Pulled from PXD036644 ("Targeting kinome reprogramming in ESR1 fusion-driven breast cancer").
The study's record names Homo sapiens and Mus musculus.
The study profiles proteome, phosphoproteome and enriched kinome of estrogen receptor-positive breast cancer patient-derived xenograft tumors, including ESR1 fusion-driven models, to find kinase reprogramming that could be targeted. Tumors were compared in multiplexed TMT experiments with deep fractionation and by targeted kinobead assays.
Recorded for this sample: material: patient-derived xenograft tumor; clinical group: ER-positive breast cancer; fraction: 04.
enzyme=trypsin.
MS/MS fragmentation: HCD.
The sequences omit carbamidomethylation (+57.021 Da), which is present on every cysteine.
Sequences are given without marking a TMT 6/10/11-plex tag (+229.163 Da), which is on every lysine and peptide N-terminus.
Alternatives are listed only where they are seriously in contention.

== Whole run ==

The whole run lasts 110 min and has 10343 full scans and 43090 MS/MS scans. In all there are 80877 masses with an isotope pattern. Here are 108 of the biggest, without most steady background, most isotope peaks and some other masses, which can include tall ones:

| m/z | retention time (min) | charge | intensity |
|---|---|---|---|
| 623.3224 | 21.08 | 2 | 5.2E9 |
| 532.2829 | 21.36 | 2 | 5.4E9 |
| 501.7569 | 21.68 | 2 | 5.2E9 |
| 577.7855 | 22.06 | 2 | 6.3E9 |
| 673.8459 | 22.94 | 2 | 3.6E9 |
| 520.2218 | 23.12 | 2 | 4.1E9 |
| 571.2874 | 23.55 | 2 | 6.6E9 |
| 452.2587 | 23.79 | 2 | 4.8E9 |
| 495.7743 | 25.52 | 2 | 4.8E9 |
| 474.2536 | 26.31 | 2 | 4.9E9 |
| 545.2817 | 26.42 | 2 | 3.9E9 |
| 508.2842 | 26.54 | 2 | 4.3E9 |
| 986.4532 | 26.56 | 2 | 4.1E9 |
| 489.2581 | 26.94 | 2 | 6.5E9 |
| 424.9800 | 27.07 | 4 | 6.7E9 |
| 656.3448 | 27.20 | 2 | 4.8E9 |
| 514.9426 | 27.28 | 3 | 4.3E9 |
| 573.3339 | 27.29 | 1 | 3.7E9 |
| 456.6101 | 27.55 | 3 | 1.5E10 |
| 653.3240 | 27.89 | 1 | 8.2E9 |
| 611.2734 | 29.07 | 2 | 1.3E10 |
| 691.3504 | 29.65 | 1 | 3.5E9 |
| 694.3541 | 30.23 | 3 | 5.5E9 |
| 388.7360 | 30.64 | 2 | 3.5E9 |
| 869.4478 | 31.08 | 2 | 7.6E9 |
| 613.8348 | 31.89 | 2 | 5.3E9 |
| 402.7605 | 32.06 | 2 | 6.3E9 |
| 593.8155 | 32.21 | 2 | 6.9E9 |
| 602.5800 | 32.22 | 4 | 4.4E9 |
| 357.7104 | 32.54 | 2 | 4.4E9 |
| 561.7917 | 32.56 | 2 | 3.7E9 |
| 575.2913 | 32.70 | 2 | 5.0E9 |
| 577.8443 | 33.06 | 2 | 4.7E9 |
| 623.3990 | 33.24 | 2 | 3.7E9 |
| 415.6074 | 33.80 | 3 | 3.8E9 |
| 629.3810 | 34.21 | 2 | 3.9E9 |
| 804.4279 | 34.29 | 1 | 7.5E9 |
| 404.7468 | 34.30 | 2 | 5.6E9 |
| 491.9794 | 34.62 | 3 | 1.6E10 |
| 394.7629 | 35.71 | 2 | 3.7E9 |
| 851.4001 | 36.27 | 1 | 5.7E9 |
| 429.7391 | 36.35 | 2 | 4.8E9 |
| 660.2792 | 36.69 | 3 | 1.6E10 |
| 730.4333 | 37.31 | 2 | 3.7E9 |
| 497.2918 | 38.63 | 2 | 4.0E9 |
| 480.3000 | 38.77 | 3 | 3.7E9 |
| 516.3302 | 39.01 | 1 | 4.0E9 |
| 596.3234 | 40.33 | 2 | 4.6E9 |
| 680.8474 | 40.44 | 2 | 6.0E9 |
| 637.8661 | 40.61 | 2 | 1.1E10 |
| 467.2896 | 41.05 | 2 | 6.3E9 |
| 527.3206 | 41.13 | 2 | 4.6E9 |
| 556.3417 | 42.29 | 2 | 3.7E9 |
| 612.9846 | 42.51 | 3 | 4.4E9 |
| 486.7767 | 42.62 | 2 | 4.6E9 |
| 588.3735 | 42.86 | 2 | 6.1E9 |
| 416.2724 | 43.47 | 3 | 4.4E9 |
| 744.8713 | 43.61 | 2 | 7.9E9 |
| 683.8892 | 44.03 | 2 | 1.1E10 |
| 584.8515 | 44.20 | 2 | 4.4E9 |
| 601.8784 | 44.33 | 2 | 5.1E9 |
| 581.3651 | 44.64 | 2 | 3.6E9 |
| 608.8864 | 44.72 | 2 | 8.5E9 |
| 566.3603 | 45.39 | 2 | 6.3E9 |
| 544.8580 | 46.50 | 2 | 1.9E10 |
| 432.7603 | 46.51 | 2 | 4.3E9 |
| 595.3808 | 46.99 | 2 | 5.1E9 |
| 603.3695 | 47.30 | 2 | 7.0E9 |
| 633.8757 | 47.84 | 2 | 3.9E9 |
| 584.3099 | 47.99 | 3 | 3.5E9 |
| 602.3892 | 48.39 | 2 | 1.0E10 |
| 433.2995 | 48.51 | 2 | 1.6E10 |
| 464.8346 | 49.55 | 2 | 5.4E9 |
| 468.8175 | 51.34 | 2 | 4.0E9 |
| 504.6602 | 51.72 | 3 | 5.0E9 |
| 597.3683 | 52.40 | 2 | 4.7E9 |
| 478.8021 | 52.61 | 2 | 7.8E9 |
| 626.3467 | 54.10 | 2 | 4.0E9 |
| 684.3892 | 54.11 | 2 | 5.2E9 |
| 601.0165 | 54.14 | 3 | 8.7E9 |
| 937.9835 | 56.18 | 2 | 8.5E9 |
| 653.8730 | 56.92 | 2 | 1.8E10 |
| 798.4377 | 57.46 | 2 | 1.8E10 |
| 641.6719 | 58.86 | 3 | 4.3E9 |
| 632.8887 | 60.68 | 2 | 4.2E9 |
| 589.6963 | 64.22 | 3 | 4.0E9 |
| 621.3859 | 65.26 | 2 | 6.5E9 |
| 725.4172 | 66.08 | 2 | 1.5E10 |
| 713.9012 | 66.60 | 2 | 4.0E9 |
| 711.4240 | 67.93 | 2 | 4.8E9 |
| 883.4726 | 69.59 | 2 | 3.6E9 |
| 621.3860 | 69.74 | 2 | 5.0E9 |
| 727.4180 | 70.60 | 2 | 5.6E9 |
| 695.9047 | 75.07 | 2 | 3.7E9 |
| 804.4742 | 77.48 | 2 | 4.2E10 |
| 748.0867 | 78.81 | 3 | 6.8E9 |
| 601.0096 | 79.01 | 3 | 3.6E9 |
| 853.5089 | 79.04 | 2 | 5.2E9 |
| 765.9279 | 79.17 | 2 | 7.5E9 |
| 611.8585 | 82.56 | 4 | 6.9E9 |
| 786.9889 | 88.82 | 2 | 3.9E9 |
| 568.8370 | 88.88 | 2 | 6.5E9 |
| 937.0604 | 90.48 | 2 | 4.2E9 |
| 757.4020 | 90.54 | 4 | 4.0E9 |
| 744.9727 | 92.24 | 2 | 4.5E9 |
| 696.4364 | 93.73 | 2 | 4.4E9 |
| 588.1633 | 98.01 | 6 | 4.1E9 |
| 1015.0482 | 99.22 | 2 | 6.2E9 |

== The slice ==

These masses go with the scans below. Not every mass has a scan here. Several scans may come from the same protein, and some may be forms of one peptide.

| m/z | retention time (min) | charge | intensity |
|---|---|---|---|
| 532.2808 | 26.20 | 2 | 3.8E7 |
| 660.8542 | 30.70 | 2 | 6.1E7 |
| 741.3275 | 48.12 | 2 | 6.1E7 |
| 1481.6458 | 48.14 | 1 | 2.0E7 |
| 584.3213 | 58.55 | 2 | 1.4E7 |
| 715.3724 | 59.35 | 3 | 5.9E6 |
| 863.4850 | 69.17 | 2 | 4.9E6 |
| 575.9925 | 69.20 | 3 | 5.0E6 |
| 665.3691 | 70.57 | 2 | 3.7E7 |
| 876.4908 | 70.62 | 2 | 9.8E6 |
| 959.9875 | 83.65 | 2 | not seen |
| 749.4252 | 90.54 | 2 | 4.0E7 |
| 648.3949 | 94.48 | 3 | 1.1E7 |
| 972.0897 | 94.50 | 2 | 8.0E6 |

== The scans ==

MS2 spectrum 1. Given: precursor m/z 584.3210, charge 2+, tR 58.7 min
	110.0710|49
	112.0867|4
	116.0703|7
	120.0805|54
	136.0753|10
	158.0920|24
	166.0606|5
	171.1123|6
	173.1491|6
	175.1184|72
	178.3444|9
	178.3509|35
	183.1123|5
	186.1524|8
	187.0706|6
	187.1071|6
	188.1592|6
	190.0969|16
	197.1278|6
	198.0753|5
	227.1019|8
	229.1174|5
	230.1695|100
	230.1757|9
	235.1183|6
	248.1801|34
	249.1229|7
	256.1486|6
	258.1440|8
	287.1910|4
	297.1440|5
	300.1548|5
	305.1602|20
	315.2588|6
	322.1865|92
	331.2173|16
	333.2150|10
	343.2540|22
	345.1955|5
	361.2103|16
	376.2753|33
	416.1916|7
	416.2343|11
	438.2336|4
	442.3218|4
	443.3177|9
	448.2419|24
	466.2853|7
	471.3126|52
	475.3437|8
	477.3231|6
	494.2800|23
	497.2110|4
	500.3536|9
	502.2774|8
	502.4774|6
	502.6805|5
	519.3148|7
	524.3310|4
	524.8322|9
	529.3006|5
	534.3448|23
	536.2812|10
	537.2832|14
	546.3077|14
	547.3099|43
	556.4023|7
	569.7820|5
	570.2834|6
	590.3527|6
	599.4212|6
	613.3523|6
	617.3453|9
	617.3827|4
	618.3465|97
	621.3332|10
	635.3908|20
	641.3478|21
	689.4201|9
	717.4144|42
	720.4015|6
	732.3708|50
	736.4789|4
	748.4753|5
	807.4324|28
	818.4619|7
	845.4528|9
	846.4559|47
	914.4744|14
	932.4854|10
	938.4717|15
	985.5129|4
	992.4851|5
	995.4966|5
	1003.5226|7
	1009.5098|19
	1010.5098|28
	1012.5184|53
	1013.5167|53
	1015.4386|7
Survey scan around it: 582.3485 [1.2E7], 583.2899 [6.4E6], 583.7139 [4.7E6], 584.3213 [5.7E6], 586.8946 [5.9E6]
Candidate peptides:
1. MSVAVEFR (very strong)
Protein: Transcriptional activator protein Pur-alpha (PURA, Q00577, Homo sapiens)
Peak annotations: R-NH3 immonium 112.0867; F immonium 120.0805; y1-NH3 158.0920; y1 175.1184; tag ion 230.1695; int SVA 258.1440; int AVE 300.1548; y2-NH3 305.1602; y2 322.1865; a1 333.2150; b1 361.2103; b2 448.2419; a3 519.3148; b3-H2O 529.3006; b3 547.3099; a4 590.3527; b4 618.3465; y5 621.3332; a5 689.4201; b5 717.4144; y6 720.4015; y7 807.4324; a6 818.4619; b6 846.4559

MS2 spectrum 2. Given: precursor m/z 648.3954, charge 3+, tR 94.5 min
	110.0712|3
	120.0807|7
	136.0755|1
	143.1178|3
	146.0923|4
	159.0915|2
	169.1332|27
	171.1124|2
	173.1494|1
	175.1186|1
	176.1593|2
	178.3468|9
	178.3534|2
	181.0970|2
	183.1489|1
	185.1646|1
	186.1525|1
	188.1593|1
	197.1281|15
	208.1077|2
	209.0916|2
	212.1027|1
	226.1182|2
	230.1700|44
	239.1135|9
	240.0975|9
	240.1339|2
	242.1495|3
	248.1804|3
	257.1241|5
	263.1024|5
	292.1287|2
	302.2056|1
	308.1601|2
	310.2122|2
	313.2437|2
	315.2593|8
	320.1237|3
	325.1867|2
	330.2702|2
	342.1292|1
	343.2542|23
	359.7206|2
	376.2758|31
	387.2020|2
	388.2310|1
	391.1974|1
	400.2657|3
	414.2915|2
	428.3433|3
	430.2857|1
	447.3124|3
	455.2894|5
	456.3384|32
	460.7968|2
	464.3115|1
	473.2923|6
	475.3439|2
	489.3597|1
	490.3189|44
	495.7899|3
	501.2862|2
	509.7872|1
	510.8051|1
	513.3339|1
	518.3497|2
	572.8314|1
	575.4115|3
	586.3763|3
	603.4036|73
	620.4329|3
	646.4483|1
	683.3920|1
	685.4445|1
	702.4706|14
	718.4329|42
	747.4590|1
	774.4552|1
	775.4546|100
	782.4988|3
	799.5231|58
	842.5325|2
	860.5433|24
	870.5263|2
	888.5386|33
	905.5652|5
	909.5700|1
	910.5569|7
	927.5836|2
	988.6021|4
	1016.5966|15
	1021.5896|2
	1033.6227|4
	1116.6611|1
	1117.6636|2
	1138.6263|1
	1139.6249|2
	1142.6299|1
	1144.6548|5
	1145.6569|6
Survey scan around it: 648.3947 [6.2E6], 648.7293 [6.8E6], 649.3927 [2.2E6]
Candidate peptides:
1. LLFDGLQQPVLNK (very strong)
Protein: Sorting nexin-14 (SNX14, Q9Y5W7, Homo sapiens)
Peak annotations: F immonium 120.0807; int GL-CO 143.1178; int PV-CO 169.1332; int GL 171.1124; int PV 197.1281; int QP 226.1182; tag ion 230.1700; int LQ 242.1495; int QQ 257.1241; int FD 263.1024; y3 2+ 302.2056; int PVL 310.2122; a1 315.2593; int FDG 320.1237; int QPV 325.1867; b1 343.2542; y1 376.2758; y5 2+ 400.2657; a2 428.3433; b2 456.3384; y2-NH3 473.2923; y2 490.3189; a3 575.4115; y3-NH3 586.3763; b3 603.4036; y4-NH3 685.4445; y4 702.4706; b4 718.4329; a5 747.4590; b5 775.4546; y5-NH3 782.4988; y5 799.5231; a6 860.5433; b6-H2O 870.5263; b6 888.5386; y6-NH3 910.5569; y6 927.5836; a7 988.6021; b7 1016.5966; a8 1116.6611; a8 13C 1117.6636; b8 1144.6548; b8 13C 1145.6569

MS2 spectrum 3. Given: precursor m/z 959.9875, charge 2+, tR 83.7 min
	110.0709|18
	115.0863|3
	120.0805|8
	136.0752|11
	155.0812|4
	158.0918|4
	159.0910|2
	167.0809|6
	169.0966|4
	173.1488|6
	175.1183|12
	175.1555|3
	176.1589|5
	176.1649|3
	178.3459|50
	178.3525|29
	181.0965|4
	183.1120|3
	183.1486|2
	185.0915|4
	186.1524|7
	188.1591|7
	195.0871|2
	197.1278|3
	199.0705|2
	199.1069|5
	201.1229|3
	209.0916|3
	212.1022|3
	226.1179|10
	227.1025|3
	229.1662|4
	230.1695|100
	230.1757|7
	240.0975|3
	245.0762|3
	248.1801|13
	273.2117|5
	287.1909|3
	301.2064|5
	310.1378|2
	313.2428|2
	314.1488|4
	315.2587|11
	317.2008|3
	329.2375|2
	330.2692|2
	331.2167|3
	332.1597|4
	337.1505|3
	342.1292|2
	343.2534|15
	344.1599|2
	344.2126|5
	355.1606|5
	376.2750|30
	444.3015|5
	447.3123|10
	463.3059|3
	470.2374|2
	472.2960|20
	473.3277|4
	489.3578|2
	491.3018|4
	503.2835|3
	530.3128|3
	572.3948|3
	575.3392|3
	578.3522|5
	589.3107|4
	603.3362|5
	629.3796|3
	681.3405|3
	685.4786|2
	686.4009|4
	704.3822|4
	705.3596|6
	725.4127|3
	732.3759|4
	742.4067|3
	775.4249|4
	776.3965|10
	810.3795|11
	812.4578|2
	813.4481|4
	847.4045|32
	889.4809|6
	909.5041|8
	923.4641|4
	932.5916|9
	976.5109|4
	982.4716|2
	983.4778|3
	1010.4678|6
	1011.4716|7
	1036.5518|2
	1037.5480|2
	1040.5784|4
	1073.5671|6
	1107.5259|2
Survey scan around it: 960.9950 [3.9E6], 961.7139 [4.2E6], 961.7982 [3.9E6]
Candidate peptides:
1. LEMEDYPSFMAK (very strong)
Protein: Protein AATF (AATF, Q9NY61, Homo sapiens)
Peak annotations: F immonium 120.0805; Y immonium 136.0752; tag ion 230.1695; int PSF-H2O 314.1488; a1 315.2587; int PSF 332.1597; b1 343.2534; y1 376.2750; a2 444.3015; y2 447.3123; b2 472.2960; a3 575.3392; y3 578.3522; b3 603.3362; a4 704.3822; b4 732.3759; y5 812.4578; b5 847.4045; y6 909.5041; a6 982.4716; b6 1010.4678; b6 13C 1011.4716; b7 1107.5259

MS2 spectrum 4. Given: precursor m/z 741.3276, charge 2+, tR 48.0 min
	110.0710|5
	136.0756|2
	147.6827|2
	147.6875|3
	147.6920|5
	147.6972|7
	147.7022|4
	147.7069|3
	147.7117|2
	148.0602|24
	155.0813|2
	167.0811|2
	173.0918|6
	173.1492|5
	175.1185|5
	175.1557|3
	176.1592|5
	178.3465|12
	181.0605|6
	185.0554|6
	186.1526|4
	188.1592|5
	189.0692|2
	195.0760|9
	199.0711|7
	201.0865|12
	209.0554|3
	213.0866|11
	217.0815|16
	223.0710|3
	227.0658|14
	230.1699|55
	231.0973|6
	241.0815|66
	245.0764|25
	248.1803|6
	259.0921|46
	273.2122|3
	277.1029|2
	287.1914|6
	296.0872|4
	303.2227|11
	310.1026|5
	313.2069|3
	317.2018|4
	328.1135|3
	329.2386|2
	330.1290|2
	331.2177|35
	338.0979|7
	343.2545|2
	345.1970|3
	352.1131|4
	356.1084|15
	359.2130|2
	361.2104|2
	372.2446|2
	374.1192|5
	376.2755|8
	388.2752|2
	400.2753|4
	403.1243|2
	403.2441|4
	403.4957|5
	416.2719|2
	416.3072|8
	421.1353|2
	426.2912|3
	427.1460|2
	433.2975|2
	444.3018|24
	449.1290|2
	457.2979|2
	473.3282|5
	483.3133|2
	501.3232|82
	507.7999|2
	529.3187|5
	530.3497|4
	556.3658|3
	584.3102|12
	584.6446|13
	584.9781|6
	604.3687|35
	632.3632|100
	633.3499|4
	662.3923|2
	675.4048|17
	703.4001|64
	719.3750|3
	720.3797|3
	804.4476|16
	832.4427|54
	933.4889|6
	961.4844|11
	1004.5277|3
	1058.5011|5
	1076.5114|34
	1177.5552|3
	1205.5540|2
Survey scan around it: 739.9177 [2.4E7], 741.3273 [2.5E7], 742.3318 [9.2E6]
Candidate peptides:
1. TLGMAEEDEEE (very strong)
Protein: Metaxin-1 (MTX1, Q13505, Homo sapiens)
Peak annotations: y1 148.0602; int AE-CO 173.0918; int GM 189.0692; int AE 201.0865; int ED-CO 217.0815; int ED-H2O 227.0658; tag ion 230.1699; int ED 245.0764; y2-H2O 259.0921; y2 277.1029; a1 303.2227; int AEE 330.1290; b1 331.2177; int EED-H2O 356.1084; int EED 374.1192; a2 416.3072; b2-H2O 426.2912; b2 444.3018; a3 473.3282; b3-H2O 483.3133; b3 501.3232; a4 604.3687; b4 632.3632; a5 675.4048; b5 703.4001; a6 804.4476; b6 832.4427; a7 933.4889; b7 961.4844; b8-H2O 1058.5011; b8 1076.5114; a9 1177.5552; b9 1205.5540

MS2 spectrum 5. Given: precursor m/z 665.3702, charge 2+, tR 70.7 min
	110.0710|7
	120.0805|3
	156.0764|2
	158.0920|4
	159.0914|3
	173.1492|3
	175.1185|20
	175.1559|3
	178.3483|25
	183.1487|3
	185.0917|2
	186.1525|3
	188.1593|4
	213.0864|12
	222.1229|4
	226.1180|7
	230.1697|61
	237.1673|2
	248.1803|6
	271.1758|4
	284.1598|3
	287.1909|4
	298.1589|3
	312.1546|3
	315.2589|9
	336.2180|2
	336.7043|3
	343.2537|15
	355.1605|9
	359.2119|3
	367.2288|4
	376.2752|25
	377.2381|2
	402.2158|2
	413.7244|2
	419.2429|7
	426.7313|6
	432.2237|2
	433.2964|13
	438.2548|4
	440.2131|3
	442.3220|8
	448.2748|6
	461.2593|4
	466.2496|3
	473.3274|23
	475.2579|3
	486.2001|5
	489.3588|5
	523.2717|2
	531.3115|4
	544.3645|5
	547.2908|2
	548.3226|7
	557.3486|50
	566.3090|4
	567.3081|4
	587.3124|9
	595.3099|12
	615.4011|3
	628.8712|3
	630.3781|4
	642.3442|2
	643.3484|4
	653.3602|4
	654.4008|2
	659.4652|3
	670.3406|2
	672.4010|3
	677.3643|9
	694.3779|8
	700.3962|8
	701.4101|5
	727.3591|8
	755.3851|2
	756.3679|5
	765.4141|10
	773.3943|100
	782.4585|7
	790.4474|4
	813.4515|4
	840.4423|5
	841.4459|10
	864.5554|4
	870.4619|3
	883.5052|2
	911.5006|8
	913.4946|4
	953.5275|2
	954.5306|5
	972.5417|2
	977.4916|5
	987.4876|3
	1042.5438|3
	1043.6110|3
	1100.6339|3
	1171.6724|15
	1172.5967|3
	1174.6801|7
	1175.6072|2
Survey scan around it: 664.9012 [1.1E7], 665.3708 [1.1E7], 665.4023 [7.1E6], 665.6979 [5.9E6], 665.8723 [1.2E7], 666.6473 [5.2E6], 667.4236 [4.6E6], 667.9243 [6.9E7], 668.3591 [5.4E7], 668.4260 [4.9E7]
Candidate peptides:
1. LVDPQEMLR (very strong)
Protein: NADPH:adrenodoxin oxidoreductase, mitochondrial (FDXR, P22570, Homo sapiens)
Peak annotations: y1-NH3 158.0920; y1 175.1185; tag ion 230.1697; y2-NH3 271.1758; int VDP 312.1546; a1 315.2589; b1 343.2537; int PQE 355.1605; y3-NH3 402.2158; y3 419.2429; int VDPQ 440.2131; b2 442.3220; int PQEM 486.2001; b3 557.3486; b4 654.4008; y6-H2O 755.3851; y6-NH3 756.3679; y6 773.3943; b5 782.4585; a6 883.5052; b6 911.5006; y8 987.4876; b7 1042.5438
Looks chimeric with: FAM(ox)VAPDVQIEDGK (3+), giving y1 376.2752; y2 433.2964; b2 448.2748; y3 548.3226; b3 595.3099; y4 677.3643; b4 694.3779; b5 765.4141; y5 790.4474; b7 977.4916

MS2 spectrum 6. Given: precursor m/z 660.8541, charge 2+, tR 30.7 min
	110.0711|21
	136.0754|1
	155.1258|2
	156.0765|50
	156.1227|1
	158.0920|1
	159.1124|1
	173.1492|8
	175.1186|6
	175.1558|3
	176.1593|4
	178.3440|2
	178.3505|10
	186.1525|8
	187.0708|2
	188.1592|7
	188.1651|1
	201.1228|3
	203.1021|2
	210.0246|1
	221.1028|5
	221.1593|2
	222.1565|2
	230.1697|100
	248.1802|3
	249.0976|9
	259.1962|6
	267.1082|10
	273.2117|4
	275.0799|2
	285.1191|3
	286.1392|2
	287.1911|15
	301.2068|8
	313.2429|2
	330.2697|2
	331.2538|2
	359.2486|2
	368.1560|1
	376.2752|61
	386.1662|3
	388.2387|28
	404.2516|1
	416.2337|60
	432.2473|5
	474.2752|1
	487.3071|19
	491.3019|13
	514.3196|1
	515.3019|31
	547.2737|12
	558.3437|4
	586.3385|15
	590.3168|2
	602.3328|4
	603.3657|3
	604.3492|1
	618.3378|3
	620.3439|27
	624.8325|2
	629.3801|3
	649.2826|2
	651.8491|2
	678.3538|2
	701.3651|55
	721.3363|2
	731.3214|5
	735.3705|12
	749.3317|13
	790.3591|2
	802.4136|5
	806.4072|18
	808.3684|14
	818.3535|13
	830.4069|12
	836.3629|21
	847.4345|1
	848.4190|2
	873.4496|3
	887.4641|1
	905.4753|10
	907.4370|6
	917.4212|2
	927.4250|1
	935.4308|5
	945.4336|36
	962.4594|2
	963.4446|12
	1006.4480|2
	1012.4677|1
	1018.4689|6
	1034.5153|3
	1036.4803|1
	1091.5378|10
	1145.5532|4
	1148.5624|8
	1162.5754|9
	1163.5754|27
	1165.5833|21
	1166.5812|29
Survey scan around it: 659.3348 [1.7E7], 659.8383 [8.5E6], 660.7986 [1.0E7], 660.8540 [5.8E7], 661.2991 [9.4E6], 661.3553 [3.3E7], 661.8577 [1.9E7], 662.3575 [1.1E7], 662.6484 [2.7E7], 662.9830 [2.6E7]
Candidate peptides:
1. GEVADEDK (very strong)
Protein: Polycomb complex protein BMI-1 (BMI1, P35226, Homo sapiens)
Peak annotations: int AD 187.0708; tag ion 230.1697; a1 259.1962; int VAD 286.1392; b1 287.1911; y1-NH3 359.2486; y1 376.2752; a2 388.2387; b2 416.2337; y2-NH3 474.2752; a3 487.3071; y2 491.3019; b3 515.3019; a4 558.3437; b4 586.3385; y3-H2O 602.3328; y3 620.3439; precursor-H2O 2+ 651.8491; b5 701.3651; y4 735.3705; a6 802.4136; y5 806.4072; b6 830.4069; y6-H2O 887.4641; y6 905.4753; b7-H2O 927.4250; b7 945.4336; y7 1034.5153

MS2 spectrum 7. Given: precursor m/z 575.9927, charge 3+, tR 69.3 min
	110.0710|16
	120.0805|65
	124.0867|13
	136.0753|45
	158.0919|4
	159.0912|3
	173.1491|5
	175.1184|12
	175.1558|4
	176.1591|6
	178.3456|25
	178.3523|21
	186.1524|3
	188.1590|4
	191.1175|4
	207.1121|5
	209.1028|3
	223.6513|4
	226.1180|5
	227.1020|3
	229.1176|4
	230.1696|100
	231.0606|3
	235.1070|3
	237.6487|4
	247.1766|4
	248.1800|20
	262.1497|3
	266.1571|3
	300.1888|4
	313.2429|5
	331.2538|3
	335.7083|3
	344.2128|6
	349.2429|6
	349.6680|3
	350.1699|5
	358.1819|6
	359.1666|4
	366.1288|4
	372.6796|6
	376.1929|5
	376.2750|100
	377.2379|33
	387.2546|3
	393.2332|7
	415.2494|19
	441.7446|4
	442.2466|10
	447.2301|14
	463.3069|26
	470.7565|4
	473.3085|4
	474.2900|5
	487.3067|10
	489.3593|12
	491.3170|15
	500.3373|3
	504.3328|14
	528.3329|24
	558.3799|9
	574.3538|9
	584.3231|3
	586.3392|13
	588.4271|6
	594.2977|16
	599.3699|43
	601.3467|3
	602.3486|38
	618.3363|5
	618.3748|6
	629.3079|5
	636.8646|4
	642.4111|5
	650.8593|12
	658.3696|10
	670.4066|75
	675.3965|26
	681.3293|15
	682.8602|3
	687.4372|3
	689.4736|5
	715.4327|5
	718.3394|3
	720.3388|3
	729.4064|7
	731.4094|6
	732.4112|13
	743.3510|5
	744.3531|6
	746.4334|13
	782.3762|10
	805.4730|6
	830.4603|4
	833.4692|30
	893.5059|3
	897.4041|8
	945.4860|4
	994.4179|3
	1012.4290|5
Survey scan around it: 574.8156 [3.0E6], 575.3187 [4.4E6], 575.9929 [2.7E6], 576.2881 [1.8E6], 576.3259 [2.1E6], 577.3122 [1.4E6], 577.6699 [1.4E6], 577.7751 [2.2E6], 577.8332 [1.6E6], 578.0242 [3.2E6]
Candidate peptides:
1. NAIAAYFAGNQK (very strong)
Protein: Arfaptin-1 (ARFIP1, P53367, Homo sapiens)
Peak annotations: F immonium 120.0805; Y immonium 136.0753; int AY-CO 207.1121; tag ion 230.1696; int AY 235.1070; b1 344.2128; y1 376.2750; a2 387.2546; b2 415.2494; y2-NH3 487.3067; a3 500.3373; y2 504.3328; b3 528.3329; b4 599.3699; y3-NH3 601.3467; y3 618.3748; a5 642.4111; y4-NH3 658.3696; b5 670.4066; y4 675.3965; y5-NH3 729.4064; y5 746.4334; a6 805.4730; b6 833.4692; y6 893.5059

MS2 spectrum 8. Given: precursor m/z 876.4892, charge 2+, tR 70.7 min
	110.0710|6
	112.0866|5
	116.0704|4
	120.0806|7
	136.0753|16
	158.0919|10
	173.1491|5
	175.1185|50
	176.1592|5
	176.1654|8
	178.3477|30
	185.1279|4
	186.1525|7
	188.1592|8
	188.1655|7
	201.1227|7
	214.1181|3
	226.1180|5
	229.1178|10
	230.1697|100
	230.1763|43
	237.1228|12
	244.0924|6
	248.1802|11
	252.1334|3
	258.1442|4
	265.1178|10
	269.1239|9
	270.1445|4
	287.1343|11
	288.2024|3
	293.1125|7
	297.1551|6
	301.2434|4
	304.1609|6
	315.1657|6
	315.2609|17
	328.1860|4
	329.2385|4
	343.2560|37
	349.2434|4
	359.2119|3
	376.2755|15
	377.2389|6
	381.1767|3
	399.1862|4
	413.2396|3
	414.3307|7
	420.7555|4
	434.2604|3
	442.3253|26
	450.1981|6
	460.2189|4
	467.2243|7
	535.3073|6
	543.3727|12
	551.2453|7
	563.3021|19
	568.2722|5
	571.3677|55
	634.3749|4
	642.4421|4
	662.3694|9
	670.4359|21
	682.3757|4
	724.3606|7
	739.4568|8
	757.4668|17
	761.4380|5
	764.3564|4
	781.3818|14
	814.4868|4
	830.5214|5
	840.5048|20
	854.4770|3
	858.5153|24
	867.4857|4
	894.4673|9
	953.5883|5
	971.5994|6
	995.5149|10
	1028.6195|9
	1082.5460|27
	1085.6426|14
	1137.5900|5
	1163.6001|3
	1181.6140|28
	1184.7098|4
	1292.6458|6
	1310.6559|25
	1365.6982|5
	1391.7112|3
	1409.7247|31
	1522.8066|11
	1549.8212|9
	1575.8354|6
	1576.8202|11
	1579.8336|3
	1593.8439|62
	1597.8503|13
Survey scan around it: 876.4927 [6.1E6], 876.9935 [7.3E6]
Candidate peptides:
1. LVEVSTIGGVTYER (very strong)
Protein: Gastrotropin (FABP6, P51161, Homo sapiens)
Peak annotations: R-NH3 immonium 112.0866; Y immonium 136.0753; y1-NH3 158.0919; y1 175.1185; int VT 201.1227; int GGV 214.1181; int VE 229.1178; tag ion 230.1697; int TY-CO 237.1228; int GVT 258.1442; int TY 265.1178; y2-NH3 287.1343; int YE 293.1125; y2 304.1609; int GGVT 315.1657; a1 315.2609; int VEV 328.1860; b1 343.2560; a2 414.3307; b2 442.3253; y3-NH3 450.1981; y3 467.2243; a3 543.3727; y4-NH3 551.2453; y4 568.2722; b3 571.3677; a4 642.4421; b4 670.4359; y6 724.3606; b5-H2O 739.4568; b5 757.4668; y7-NH3 764.3564; y7 781.3818; a6 830.5214; b6-H2O 840.5048; b6 858.5153; precursor-H2O 2+ 867.4857; y8 894.4673; b7-H2O 953.5883; b7 971.5994; y9 995.5149; b8 1028.6195; y10 1082.5460; b9 1085.6426; y11-H2O 1163.6001; y11 1181.6140; b10 1184.7098; y12-H2O 1292.6458; y12 1310.6559; y13-H2O 1391.7112; y13 1409.7247

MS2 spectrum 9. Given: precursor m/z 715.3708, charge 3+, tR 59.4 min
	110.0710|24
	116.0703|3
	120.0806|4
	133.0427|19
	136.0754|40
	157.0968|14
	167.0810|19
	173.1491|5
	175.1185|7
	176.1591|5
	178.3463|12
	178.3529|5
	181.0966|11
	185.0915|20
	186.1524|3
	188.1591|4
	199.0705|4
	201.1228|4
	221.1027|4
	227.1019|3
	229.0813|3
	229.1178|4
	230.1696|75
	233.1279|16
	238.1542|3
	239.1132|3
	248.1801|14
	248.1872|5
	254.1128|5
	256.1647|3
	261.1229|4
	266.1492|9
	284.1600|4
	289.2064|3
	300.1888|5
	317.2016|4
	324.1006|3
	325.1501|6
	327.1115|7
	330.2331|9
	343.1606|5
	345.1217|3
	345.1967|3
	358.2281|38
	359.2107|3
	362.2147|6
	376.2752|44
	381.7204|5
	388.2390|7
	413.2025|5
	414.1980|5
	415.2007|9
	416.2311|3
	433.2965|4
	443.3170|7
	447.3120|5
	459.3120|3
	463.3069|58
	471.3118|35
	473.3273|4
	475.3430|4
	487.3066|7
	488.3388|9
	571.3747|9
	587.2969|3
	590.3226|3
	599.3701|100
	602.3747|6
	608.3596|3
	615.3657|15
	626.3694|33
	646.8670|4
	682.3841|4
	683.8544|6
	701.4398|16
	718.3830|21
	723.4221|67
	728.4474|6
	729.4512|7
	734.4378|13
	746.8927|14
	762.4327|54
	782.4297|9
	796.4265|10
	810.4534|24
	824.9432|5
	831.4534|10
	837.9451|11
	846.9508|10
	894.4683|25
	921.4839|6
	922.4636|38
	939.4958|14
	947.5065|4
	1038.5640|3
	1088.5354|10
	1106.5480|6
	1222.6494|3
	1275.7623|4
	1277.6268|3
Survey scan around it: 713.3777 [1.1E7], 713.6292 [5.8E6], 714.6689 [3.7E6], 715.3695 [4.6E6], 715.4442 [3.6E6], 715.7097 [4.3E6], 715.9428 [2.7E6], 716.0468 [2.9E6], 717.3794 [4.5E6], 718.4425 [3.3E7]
Candidate peptides:
1. QLQYCPSVESPYSK (very strong)
Protein: Catenin delta-2 (CTNND2, Q9UQB3, Homo sapiens)
Peak annotations: C(cam) immonium 133.0427; Y immonium 136.0754; int PS-CO 157.0968; int PS-H2O 167.0810; int PS 185.0915; int VE-CO 201.1228; int VE 229.1178; tag ion 230.1696; int PY-CO 233.1279; int PY 261.1229; int PSV-H2O 266.1492; int PSV 284.1600; int YC 324.1006; int CPS-H2O 327.1115; a1 330.2331; int CPS 345.1217; b1 358.2281; y4 2+ 362.2147; y1 376.2752; int PSVE 413.2025; a2 443.3170; y2 463.3069; b2 471.3118; a3 571.3747; b3 599.3701; y3-H2O 608.3596; y3 626.3694; y4 723.4221; a4 734.4378; b4 762.4327; y5 810.4534; a5 894.4683; y6-H2O 921.4839; b5 922.4636; y6 939.4958; y7 1038.5640; b7-H2O 1088.5354; b7 1106.5480; y9 1222.6494

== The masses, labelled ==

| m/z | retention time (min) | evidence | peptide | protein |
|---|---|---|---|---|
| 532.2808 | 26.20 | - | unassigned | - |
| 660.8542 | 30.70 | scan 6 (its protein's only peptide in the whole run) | GEVADEDK | BMI1 (rests on one peptide) |
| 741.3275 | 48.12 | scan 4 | TLGMAEEDEEE | MTX1 |
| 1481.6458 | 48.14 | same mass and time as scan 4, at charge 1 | TLGMAEEDEEE | MTX1 |
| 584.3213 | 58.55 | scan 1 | MSVAVEFR | PURA |
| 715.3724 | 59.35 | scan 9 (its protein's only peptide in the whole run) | QLQYCPSVESPYSK | CTNND2 (rests on one peptide) |
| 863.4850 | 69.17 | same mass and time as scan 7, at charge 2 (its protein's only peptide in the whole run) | NAIAAYFAGNQK | ARFIP1 (rests on one peptide) |
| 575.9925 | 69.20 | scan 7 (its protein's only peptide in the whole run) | NAIAAYFAGNQK | ARFIP1 (rests on one peptide) |
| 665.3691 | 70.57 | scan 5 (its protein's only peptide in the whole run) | LVDPQEMLR | FDXR (rests on one peptide) |
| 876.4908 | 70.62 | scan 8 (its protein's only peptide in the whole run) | LVEVSTIGGVTYER | FABP6 (rests on one peptide) |
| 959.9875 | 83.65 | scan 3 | LEMEDYPSFMAK | AATF |
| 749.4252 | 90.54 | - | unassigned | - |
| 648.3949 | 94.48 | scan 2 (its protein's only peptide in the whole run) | LLFDGLQQPVLNK | SNX14 (rests on one peptide) |
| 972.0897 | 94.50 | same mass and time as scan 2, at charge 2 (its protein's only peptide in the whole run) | LLFDGLQQPVLNK | SNX14 (rests on one peptide) |